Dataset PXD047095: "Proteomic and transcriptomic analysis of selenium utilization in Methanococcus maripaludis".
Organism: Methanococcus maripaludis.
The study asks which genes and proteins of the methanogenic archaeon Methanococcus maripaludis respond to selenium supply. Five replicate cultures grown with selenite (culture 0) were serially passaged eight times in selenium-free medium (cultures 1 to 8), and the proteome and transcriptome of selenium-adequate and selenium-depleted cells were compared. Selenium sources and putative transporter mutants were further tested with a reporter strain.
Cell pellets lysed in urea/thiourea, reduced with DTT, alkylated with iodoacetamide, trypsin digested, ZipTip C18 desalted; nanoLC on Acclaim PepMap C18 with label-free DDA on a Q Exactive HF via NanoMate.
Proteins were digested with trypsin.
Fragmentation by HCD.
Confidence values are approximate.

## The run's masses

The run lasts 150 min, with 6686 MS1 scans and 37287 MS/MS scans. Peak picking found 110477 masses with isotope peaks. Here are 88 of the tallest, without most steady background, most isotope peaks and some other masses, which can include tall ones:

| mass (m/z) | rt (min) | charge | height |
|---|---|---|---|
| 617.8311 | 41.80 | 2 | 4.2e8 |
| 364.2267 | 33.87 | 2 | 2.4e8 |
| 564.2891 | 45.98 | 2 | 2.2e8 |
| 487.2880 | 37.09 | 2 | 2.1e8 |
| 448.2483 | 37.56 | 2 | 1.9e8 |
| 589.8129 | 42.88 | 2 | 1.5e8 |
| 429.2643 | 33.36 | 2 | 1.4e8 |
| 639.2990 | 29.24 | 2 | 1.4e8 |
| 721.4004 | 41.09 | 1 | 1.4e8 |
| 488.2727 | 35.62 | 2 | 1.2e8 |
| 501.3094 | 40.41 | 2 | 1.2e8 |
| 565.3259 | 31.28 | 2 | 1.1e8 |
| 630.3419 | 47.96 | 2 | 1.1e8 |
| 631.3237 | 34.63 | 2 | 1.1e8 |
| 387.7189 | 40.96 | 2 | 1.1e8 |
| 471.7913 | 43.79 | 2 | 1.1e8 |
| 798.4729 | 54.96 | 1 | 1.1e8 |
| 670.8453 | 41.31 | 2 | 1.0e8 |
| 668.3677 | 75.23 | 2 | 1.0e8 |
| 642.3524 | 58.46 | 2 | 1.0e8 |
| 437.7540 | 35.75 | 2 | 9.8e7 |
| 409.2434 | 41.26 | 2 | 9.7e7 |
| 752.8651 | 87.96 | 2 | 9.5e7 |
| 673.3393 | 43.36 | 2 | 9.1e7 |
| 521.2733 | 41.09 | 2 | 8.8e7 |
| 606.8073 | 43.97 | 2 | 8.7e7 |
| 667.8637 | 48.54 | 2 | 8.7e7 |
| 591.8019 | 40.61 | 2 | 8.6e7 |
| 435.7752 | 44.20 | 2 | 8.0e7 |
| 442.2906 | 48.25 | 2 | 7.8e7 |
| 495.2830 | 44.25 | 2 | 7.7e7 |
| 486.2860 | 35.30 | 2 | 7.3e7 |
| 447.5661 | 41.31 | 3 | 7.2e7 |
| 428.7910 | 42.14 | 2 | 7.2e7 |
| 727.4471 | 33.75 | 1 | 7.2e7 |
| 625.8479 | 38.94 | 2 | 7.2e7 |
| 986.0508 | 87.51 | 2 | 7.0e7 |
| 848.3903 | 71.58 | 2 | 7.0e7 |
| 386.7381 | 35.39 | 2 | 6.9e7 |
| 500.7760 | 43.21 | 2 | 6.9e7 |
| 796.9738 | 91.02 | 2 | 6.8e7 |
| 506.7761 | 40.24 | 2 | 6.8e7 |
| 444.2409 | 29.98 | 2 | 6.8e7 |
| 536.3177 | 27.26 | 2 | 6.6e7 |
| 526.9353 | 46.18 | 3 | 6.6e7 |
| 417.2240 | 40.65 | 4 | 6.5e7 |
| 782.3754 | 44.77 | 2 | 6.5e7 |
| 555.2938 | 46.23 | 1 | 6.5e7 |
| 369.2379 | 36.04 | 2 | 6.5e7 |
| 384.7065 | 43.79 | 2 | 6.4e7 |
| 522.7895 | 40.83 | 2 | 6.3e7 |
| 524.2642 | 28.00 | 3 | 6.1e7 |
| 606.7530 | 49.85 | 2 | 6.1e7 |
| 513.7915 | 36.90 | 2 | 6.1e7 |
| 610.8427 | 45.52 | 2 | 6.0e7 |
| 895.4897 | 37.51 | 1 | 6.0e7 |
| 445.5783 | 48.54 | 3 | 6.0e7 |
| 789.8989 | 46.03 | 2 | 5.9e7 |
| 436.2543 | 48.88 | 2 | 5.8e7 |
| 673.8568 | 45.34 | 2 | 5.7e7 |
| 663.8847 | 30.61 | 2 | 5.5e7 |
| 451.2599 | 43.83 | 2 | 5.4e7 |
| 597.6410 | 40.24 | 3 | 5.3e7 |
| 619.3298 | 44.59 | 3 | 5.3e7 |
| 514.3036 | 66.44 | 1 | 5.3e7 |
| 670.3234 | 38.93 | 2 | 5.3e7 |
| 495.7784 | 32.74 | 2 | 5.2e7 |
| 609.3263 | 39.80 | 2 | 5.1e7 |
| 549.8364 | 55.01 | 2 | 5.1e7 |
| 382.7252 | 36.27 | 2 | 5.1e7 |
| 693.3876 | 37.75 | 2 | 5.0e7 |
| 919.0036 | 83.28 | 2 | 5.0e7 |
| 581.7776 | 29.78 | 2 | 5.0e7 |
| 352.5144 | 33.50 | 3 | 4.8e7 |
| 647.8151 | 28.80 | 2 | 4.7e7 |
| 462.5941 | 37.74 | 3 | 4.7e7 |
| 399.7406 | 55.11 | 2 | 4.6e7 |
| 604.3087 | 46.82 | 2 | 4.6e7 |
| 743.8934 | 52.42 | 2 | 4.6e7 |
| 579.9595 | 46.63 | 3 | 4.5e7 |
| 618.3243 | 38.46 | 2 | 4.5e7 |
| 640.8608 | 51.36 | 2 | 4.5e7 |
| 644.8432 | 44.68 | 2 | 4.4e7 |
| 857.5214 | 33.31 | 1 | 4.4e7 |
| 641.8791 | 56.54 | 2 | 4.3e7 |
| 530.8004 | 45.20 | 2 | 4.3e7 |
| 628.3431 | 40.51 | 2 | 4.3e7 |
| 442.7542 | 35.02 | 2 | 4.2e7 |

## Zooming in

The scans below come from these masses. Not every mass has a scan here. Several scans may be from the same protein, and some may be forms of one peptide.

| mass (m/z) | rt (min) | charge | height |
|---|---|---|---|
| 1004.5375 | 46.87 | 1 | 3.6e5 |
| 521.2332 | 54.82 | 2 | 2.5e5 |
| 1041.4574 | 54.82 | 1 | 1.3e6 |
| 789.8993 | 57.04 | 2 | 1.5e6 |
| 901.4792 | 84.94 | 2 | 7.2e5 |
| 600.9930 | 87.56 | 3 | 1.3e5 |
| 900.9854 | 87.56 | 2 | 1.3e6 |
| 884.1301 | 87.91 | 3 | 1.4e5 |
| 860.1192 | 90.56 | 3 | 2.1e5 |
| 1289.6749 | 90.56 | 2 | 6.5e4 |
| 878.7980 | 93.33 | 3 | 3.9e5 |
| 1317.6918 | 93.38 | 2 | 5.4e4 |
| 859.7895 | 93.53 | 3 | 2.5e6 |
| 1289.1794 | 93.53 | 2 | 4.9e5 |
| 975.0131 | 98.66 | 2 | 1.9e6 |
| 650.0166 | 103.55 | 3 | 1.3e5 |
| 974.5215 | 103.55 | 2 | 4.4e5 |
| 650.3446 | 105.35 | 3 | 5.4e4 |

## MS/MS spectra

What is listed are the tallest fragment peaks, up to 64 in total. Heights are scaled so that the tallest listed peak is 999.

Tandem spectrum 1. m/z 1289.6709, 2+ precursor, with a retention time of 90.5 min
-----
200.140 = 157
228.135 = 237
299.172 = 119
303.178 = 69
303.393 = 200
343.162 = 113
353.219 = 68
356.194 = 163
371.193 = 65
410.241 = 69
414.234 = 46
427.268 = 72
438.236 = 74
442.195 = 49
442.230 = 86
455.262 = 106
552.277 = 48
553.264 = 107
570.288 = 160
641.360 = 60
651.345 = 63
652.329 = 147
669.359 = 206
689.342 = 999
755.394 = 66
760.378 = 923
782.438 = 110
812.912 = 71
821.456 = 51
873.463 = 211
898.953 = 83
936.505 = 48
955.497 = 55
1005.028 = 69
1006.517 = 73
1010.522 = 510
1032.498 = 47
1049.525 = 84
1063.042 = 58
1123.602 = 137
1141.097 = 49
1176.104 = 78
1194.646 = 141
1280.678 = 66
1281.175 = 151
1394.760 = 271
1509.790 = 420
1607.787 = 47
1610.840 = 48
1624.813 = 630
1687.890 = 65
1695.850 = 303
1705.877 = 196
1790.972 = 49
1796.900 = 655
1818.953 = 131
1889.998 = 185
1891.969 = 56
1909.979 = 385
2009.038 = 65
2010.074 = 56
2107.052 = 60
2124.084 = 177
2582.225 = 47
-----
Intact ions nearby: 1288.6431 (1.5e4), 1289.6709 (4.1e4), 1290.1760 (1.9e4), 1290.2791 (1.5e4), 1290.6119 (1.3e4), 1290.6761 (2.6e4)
Assigned peaks: y3 +AGR at 303.178, y7 at 689.342, y8 +A at 760.378, y9 +I at 873.463, y10 +H at 1010.522, y11 +I at 1123.602, y12 +A at 1194.646, y14 +LS at 1394.760, y15 +D at 1509.790, y15++ at 755.394, y16 +N[Deamidated] at 1624.813, y16++ at 812.912, y17 +A at 1695.850, y18 +T at 1796.900, y18++ at 898.953, y19 +I at 1909.979, y19++ at 955.497, y20 +V at 2009.038, y20++ at 1005.028, y21 +D at 2124.084, y24++ +AGV at 1176.104, b2 +NL at 228.135, b3 +A at 299.172, b4 +G at 356.194, b5 +V at 455.262, b6 +D at 570.288, b7 +V at 669.359, b8 +I at 782.438, b17 at 1705.877, b18 +I at 1818.953, b19 +A at 1889.998, y16-NH3 at 1607.787, y19-H2O at 1891.969, y21-NH3 at 2107.052, b5-NH3 at 438.236, b6-H2O at 552.277, b6-NH3 at 553.264, b7-H2O at 651.345, b7-NH3 at 652.329, a2 at 200.140, a5 at 427.268, a7 at 641.360, a18 at 1790.972, int AGVD at 343.162, int GVDV at 371.193
Best match: NLAGVDVITAN[Deamidated]DLSAIHIAPGTMAGR, 0.99

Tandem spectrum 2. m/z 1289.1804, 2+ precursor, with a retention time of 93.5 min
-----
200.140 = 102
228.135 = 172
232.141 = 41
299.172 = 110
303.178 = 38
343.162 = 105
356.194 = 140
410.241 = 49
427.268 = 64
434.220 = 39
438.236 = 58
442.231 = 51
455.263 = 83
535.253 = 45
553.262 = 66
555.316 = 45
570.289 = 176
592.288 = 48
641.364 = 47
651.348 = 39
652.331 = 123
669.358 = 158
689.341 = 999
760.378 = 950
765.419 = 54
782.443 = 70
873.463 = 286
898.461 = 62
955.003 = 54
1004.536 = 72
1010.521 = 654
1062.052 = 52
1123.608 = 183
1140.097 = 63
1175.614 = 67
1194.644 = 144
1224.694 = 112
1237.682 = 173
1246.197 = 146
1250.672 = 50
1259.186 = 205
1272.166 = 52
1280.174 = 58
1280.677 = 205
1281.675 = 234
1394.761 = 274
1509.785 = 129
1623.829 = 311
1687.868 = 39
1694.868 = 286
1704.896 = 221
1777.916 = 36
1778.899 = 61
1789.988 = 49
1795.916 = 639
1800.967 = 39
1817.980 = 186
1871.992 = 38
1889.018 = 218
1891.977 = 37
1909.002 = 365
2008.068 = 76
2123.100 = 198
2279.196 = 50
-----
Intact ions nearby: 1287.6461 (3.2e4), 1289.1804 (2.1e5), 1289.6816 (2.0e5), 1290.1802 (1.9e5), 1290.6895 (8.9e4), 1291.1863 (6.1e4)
Compared with scan 1, this peptide measures about 0.98 Da lighter. Shared peaks include that scan's y7, y8, y9, y10, y11, y12, y14 and y15. Moved by the same mass: scan 1's b17 to 1704.896, b18 to 1817.980, b19 to 1889.018, y16 to 1623.829, y17 to 1694.868.
Assigned peaks: y2 +GR at 232.141, y3 +A at 303.178, y4 +M at 434.220, y6 +GT at 592.288, y7 +P at 689.341, y8 +A at 760.378, y9 +I at 873.463, y10 +H at 1010.521, y11 +I at 1123.608, y12 +A at 1194.644, y13 +S at 1281.675, y14 +L at 1394.761, y15 +D at 1509.785, y16 +N at 1623.829, y17 +A at 1694.868, y18 +T at 1795.916, y18++ at 898.461, y19 +I at 1909.002, y19++ at 955.003, y20 +V at 2008.068, y20++ at 1004.536, y21 +D at 2123.100, y21++ at 1062.052, y23 +GV at 2279.196, y23++ at 1140.097, y24++ +A at 1175.614, b2 +NL at 228.135, b3 +A at 299.172, b4 +G at 356.194, b5 +V at 455.263, b6 +D at 570.289, b7 +V at 669.358, b8 +I at 782.443, b17 at 1704.896, b18 +I at 1817.980, b19 +A at 1889.018, y18-H2O at 1777.916, y18-NH3 at 1778.899, y19-NH3 at 1891.977, b5-NH3 at 438.236, b6-NH3 at 553.262, b7-H2O at 651.348, b7-NH3 at 652.331, b8-NH3 at 765.419, b17-NH3 at 1687.868, b18-NH3 at 1800.967, b19-NH3 at 1871.992, a2 at 200.140, a5 at 427.268, a7 at 641.364, a18 at 1789.988, precursor-H2O++ at 1280.174, precursor-NH3++ at 1280.677, int NDL at 343.162
Best match: NLAGVDVITANDLSAIHIAPGTMAGR, 0.99

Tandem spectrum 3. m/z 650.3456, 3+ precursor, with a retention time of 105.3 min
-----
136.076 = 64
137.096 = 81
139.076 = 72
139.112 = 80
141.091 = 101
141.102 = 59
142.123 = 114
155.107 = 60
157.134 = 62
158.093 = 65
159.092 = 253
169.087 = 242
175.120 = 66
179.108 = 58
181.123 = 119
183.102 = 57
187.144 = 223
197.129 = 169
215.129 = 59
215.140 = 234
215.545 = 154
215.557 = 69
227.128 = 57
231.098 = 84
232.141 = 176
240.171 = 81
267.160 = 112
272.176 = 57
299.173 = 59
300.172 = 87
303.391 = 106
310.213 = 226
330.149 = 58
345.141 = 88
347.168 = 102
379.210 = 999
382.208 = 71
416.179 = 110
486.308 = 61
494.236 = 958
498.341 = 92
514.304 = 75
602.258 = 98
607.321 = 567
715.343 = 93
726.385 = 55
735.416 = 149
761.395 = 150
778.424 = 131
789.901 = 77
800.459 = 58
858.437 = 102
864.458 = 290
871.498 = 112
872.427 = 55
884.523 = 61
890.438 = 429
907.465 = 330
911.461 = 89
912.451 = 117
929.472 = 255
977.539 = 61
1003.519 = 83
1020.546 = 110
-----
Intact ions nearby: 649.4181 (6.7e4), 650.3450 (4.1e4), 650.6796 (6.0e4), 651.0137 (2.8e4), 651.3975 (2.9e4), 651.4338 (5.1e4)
Assigned peaks: no ion series assigned
Best match: no peptide assigned

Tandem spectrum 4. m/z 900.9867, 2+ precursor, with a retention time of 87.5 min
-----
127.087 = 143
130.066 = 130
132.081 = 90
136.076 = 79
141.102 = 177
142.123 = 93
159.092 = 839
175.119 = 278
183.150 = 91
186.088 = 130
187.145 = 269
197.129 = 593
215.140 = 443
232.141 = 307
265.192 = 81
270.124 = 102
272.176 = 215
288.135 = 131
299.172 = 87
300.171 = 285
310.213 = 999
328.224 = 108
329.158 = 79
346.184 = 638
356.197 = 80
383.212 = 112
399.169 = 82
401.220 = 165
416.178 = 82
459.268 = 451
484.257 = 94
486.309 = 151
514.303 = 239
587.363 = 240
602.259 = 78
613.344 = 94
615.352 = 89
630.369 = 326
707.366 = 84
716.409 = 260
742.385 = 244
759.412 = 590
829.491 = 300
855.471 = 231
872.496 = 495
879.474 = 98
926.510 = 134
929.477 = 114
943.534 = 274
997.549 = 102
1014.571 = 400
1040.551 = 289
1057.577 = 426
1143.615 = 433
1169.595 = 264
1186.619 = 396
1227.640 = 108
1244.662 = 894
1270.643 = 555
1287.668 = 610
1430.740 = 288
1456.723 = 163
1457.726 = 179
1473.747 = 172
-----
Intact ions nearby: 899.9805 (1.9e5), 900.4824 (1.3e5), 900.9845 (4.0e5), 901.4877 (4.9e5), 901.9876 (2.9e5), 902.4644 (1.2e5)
Assigned peaks: y1 +R at 175.119, y2 +G at 232.141, y3 +N at 346.184, y4 +I at 459.268, y5 +K[Carbamyl] at 630.369, y6 +E at 759.412, y7 +I at 872.496, y8 +A at 943.534, y9 +N at 1057.577, y10 +E at 1186.619, y11 +T at 1287.668, y12 +W at 1473.747, b2 +LT at 215.140, b3 +L at 328.224, b4 +W at 514.303, b5 +T at 615.352, b8 +ENA at 929.477, y3-NH3 at 329.158, y5-NH3 at 613.344, y6-NH3 at 742.385, y7-NH3 at 855.471, y8-NH3 at 926.510, y9-NH3 at 1040.551, y10-NH3 at 1169.595, y11-NH3 at 1270.643, y12-NH3 at 1456.723, b2-H2O at 197.129, b3-H2O at 310.213, a2 at 187.145, a4 at 486.309, int NA at 186.088, int WT-H2O at 270.124, int LW-CO at 272.176, int WT at 288.135, int NAI at 299.172, int LW at 300.171, int TLW at 401.220, int TENA at 416.178, imm W at 159.092, y12-NH3 iso1 at 1457.726
Best match: LTLWTENAIEK[Carbamyl]INGR, 0.90

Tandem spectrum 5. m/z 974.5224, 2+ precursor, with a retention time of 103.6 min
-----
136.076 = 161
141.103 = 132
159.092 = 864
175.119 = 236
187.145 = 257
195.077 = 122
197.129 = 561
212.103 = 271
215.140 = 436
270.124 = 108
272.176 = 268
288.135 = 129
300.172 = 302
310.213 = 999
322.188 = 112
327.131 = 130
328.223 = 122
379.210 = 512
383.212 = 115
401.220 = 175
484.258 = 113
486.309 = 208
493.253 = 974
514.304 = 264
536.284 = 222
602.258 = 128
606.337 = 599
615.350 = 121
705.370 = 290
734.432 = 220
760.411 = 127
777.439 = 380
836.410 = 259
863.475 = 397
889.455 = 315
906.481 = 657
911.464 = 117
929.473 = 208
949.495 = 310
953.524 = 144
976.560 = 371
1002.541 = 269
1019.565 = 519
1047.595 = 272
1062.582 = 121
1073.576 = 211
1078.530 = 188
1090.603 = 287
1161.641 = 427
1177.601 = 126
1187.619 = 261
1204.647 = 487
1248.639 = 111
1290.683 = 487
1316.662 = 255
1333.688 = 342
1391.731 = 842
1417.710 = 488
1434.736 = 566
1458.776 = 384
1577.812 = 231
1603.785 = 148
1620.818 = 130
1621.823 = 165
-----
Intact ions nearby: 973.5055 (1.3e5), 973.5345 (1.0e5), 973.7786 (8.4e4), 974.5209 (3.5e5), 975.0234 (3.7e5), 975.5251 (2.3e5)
Against scan 4, this peptide measures about 147.07 Da heavier. The peaks in common include that scan's b2, b3, b4, b5 and b8. Moved by the same mass: that scan's y1 to 322.188 (y2 here), y2 to 379.210 (y3 here), y3 to 493.253 (y4 here), y4 to 606.337 (y5 here), y5 to 777.439 (y6 here).
Assigned peaks: y2 +RF at 322.188, y3 +G at 379.210, y4 +N at 493.253, y5 +I at 606.337, y6 +K[Carbamyl] at 777.439, y7 +E at 906.481, y8 +I at 1019.565, y9 +A at 1090.603, y10 +N at 1204.647, y11 +E at 1333.688, y12 +T at 1434.736, y13 +W at 1620.818, b2 +LT at 215.140, b3 +L at 328.223, b4 +W at 514.304, b5 +T at 615.350, b8 +ENA at 929.473, y6-NH3 at 760.411, y7-NH3 at 889.455, y8-NH3 at 1002.541, y9-NH3 at 1073.576, y10-NH3 at 1187.619, y11-NH3 at 1316.662, y12-NH3 at 1417.710, y13-NH3 at 1603.785, b2-H2O at 197.129, b3-H2O at 310.213, b8-H2O at 911.464, a2 at 187.145, a4 at 486.309, int WT-H2O at 270.124, int LW-CO at 272.176, int WT at 288.135, int LW at 300.172, int TLW at 401.220, imm W at 159.092, y13 iso1 at 1621.823
Best match: LTLWTENAIEK[Carbamyl]INGRF, 0.90

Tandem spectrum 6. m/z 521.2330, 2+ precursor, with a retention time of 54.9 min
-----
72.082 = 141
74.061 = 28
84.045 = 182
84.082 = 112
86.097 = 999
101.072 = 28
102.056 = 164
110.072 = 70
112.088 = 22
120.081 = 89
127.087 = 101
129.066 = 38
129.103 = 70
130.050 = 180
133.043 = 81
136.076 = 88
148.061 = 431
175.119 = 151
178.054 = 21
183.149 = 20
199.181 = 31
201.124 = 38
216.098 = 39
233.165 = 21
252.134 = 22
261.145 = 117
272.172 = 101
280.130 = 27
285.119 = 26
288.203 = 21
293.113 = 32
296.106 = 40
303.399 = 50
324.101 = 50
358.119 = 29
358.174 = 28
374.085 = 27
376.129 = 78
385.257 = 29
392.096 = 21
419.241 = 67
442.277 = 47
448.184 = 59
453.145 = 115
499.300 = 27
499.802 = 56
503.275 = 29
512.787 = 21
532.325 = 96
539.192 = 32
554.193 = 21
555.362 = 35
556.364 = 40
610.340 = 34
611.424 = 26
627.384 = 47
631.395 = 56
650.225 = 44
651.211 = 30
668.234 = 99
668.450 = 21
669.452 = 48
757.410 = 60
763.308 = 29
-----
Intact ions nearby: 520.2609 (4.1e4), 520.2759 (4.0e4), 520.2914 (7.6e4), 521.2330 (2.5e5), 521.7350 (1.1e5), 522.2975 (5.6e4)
Assigned peaks: y1 +E at 148.061, y2 +I at 261.145, y4 +EI at 503.275, b2 +NT at 216.098, b3 +C[Carbamidomethyl] at 376.129, b4 +Y at 539.192, b5 +E at 668.234, y1-H2O at 130.050, b3-H2O at 358.119, b5-H2O at 650.225, b5-NH3 at 651.211, b6-H2O at 763.308, int YE at 293.113, int C[Carbamidomethyl]Y-CO at 296.106, int C[Carbamidomethyl]Y at 324.101, int C[Carbamidomethyl]YE at 453.145, int TC[Carbamidomethyl]YE at 554.193, imm T at 74.061, imm E-H2O at 84.045, imm L/I at 86.097, imm E at 102.056, imm C(cam) at 133.043, imm Y at 136.076
Best match: NTC[Carbamidomethyl]YEIIE, 0.99

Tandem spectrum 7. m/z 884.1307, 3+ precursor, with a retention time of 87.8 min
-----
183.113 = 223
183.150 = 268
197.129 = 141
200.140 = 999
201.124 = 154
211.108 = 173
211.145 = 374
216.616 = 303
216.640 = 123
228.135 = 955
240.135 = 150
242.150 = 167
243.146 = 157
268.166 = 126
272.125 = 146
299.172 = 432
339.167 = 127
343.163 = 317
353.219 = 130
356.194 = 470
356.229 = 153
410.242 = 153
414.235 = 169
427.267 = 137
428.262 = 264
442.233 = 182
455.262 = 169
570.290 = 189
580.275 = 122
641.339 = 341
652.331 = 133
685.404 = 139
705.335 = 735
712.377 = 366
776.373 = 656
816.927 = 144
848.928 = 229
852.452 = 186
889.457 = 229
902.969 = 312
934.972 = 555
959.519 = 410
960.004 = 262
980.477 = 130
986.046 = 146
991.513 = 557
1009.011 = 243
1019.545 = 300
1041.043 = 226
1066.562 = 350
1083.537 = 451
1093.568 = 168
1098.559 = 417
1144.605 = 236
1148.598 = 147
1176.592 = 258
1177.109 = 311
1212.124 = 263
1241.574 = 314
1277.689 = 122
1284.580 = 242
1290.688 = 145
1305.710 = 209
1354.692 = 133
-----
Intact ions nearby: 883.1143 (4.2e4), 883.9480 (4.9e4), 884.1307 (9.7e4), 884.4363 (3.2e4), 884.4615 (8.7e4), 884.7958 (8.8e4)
Against scan 2, this peptide measures about 73.02 Da heavier. Recurring here: that scan's b2, b3, b4, b5 and b6. Moved by the same mass, divided by the ion's charge: scan 2's y10 to 1083.537, y13 to 1354.692, y18++ to 934.972, y19++ to 991.513, y20++ to 1041.043.
Assigned peaks: y7 at 705.335, y8 +A at 776.373, y9 +I at 889.457, y10 +H[Carbamidomethyl] at 1083.537, y13 +SAI at 1354.692, y16++ +NDL at 848.928, y18++ +TA at 934.972, y19++ +I at 991.513, y20++ +V at 1041.043, y21++ +D at 1098.559, y24++ +AGV at 1212.124, b2 +NL at 228.135, b3 +A at 299.172, b4 +G at 356.194, b5 +V at 455.262, b6 +D at 570.290, y7-CH4SO at 641.339, y8-CH4SO at 712.377, y10-CH4SO at 1019.545, y13-CH4SO at 1290.688, y16-CH4SO++ at 816.927, y18-CH4SO++ at 902.969, y19-CH4SO++ at 959.519, y21-CH4SO++ at 1066.562, b2-NH3 at 211.108, b4-NH3 at 339.167, b7-NH3 at 652.331, a2 at 200.140, a5 at 427.267, int LS-H2O at 183.113, int LS at 201.124, int LAG at 242.150, int GVD at 272.125, int NDL at 343.163
Best match: NLAGVDVITANDLSAIH[Carbamidomethyl]IAPGTM[Oxidation]AGR, 0.90

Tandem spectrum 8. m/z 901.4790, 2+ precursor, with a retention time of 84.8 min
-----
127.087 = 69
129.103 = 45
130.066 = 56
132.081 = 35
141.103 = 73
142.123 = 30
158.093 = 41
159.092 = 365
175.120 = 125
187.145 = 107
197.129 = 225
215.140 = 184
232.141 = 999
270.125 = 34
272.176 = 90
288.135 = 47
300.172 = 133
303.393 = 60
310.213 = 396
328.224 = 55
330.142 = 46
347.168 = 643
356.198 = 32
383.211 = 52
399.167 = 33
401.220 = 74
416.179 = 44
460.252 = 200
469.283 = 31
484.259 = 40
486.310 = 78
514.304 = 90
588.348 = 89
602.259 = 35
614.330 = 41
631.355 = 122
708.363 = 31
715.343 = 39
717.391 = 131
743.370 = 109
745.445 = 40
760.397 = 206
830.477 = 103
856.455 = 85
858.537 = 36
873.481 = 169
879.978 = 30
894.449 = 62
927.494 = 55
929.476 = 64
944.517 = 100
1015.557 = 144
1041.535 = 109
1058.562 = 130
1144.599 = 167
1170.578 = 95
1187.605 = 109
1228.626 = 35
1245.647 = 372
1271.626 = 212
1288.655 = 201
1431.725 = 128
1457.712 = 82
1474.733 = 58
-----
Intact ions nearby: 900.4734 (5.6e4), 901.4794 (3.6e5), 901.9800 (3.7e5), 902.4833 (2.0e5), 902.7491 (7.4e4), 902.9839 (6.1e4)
Assigned peaks: no ion series assigned
Best match: no reliable match

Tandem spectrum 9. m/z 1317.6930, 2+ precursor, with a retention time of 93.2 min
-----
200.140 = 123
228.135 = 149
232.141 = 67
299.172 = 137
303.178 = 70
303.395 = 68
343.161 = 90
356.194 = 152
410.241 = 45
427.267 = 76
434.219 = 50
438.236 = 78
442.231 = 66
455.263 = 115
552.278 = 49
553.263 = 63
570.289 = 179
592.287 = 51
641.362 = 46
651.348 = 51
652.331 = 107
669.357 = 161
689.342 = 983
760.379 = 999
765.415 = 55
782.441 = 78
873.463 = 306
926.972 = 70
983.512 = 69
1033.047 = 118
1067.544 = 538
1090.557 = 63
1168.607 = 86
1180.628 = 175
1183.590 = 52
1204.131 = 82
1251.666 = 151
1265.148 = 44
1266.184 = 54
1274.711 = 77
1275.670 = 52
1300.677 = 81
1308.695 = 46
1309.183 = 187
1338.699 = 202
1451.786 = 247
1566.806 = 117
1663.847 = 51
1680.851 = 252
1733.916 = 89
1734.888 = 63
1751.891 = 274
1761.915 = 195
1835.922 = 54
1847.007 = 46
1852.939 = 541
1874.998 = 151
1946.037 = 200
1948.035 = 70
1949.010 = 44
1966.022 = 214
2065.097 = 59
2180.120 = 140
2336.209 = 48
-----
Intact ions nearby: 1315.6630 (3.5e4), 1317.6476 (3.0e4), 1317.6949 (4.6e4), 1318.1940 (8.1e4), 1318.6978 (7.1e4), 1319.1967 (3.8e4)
Against scan 2, the neutral mass is about 57.03 Da heavier. The peaks in common include that scan's b8, y2, y3, y4, y6, y7, y8 and y9. Shifted by that mass: that scan's b17 to 1761.915, b18 to 1874.998, b19 to 1946.037, y10 to 1067.544, y11 to 1180.628.
Assigned peaks: y2 +GR at 232.141, y3 +A at 303.178, y4 +M at 434.219, y6 +GT at 592.287, y7 +P at 689.342, y8 +A at 760.379, y9 +I at 873.463, y10 +H[Carbamidomethyl] at 1067.544, y11 +I at 1180.628, y12 +A at 1251.666, y13 +S at 1338.699, y14 +L at 1451.786, y15 +D at 1566.806, y16 +N at 1680.851, y17 +A at 1751.891, y18 +T at 1852.939, y18++ at 926.972, y19 +I at 1966.022, y19++ at 983.512, y20 +V at 2065.097, y20++ at 1033.047, y21 +D at 2180.120, y21++ at 1090.557, y23 +GV at 2336.209, y23++ at 1168.607, y24++ +A at 1204.131, b2 +NL at 228.135, b3 +A at 299.172, b4 +G at 356.194, b5 +V at 455.263, b6 +D at 570.289, b7 +V at 669.357, b8 +I at 782.441, b12 at 1183.590, b17 at 1761.915, b18 +I at 1874.998, b19 +A at 1946.037, y18-NH3 at 1835.922, y19-NH3 at 1949.010, b5-NH3 at 438.236, b6-H2O at 552.278, b6-NH3 at 553.263, b7-H2O at 651.348, b7-NH3 at 652.331, b8-NH3 at 765.415, a2 at 200.140, a5 at 427.267, a7 at 641.362, a17 at 1733.916, a18 at 1847.007, precursor-H2O++ at 1308.695, precursor-NH3++ at 1309.183, int NDL at 343.161
Best match: NLAGVDVITANDLSAIH[Carbamidomethyl]IAPGTMAGR, 0.90

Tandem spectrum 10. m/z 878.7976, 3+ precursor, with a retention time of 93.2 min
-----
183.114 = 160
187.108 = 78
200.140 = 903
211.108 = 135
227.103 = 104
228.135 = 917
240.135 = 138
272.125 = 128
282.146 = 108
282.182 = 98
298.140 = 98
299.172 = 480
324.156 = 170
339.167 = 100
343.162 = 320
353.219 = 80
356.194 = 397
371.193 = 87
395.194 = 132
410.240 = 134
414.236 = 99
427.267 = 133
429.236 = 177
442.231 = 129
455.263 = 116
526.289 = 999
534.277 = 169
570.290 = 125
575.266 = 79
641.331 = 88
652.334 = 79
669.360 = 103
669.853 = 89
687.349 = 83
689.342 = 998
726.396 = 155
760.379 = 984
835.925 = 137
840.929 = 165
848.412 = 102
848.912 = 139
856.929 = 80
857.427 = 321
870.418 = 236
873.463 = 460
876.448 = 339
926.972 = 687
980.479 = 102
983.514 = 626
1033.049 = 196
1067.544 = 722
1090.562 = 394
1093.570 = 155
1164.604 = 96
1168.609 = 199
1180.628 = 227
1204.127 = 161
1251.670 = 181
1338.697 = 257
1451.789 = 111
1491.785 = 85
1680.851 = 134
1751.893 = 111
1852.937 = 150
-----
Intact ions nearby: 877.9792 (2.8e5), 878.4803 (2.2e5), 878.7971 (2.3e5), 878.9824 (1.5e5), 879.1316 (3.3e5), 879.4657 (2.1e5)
Same neutral mass as scan 9, in a different charge state and at about the same time. Recurring here: scan 9's y17, y18, y18++, y19++, y20++, y21++, y23++ and y24++.
Assigned peaks: y7 at 689.342, y8 +A at 760.379, y9 +I at 873.463, y10 +H[Carbamidomethyl] at 1067.544, y10++ at 534.277, y11 +I at 1180.628, y12 +A at 1251.670, y13 +S at 1338.697, y13++ at 669.853, y14 +L at 1451.789, y14++ at 726.396, y16 +ND at 1680.851, y16++ at 840.929, y17 +A at 1751.893, y17++ at 876.448, y18 +T at 1852.937, y18++ at 926.972, y19++ +I at 983.514, y20++ +V at 1033.049, y21++ +D at 1090.562, y23++ +GV at 1168.609, y24++ +A at 1204.127, b2 +NL at 228.135, b3 +A at 299.172, b4 +G at 356.194, b5 +V at 455.263, b6 +D at 570.290, b7 +V at 669.360, y6-NH3 at 575.266, b2-NH3 at 211.108, b3-NH3 at 282.146, b4-NH3 at 339.167, b7-NH3 at 652.334, a2 at 200.140, a5 at 427.267, int GVD at 272.125, int IAP at 282.182, int NDL at 343.162, int GVDV at 371.193, int DVIT at 429.236
Best match: NLAGVDVITANDLSAIH[Carbamidomethyl]IAPGTMAGR, 0.90

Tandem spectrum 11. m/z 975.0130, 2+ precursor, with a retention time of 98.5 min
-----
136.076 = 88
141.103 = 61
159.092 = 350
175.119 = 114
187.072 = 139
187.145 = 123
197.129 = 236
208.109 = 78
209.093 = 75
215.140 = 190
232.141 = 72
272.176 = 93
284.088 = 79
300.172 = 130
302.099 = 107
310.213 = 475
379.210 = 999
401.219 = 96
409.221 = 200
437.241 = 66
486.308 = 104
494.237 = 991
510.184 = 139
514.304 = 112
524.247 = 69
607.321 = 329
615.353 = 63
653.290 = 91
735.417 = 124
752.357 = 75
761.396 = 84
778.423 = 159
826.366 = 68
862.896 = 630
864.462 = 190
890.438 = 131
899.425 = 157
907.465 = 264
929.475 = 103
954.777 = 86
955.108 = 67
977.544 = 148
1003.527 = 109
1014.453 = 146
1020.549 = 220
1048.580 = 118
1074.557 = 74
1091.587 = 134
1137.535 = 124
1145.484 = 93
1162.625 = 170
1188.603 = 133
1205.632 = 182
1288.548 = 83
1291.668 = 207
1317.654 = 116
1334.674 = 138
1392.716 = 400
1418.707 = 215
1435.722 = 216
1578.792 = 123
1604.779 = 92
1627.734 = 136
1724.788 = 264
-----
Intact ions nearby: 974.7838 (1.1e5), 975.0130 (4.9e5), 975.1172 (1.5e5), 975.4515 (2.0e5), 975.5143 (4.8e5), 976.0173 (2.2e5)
Assigned peaks: no ion series assigned
Best match: unidentified

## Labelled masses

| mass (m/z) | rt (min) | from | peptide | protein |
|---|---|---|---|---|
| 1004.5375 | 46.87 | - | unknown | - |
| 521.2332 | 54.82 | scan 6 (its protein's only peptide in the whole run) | NTC[Carbamidomethyl]YEIIE | cofH1 (rests on one peptide) |
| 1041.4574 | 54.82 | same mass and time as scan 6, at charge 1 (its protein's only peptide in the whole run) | NTC[Carbamidomethyl]YEIIE | cofH1 (rests on one peptide) |
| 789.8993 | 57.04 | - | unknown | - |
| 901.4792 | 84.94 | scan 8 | unknown | - |
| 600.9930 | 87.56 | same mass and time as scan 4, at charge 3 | LTLWTENAIEK[Carbamyl]INGR | rpl4 |
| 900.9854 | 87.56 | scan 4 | LTLWTENAIEK[Carbamyl]INGR | rpl4 |
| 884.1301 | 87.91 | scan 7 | NLAGVDVITANDLSAIH[Carbamidomethyl]IAPGTM[Oxidation]AGR | rpl4 |
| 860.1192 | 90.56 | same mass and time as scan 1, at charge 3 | NLAGVDVITAN[Deamidated]DLSAIHIAPGTMAGR | rpl4 |
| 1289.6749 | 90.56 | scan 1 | NLAGVDVITAN[Deamidated]DLSAIHIAPGTMAGR | rpl4 |
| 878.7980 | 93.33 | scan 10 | NLAGVDVITANDLSAIH[Carbamidomethyl]IAPGTMAGR | rpl4 |
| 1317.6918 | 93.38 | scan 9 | NLAGVDVITANDLSAIH[Carbamidomethyl]IAPGTMAGR | rpl4 |
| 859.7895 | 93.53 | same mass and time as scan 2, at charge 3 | NLAGVDVITANDLSAIHIAPGTMAGR | rpl4 |
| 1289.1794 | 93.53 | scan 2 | NLAGVDVITANDLSAIHIAPGTMAGR | rpl4 |
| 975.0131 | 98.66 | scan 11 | unknown | - |
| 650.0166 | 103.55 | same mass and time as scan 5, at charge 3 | LTLWTENAIEK[Carbamyl]INGRF | rpl4 |
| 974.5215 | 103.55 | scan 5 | LTLWTENAIEK[Carbamyl]INGRF | rpl4 |
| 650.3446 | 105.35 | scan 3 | unknown | - |

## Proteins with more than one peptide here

- Scans 1, 2, 4, 5, 7, 9 and 10: 3 peptides of Large ribosomal subunit protein uL4 (rpl4, P60846). These scans cover residues 211-252 of its 252 residues.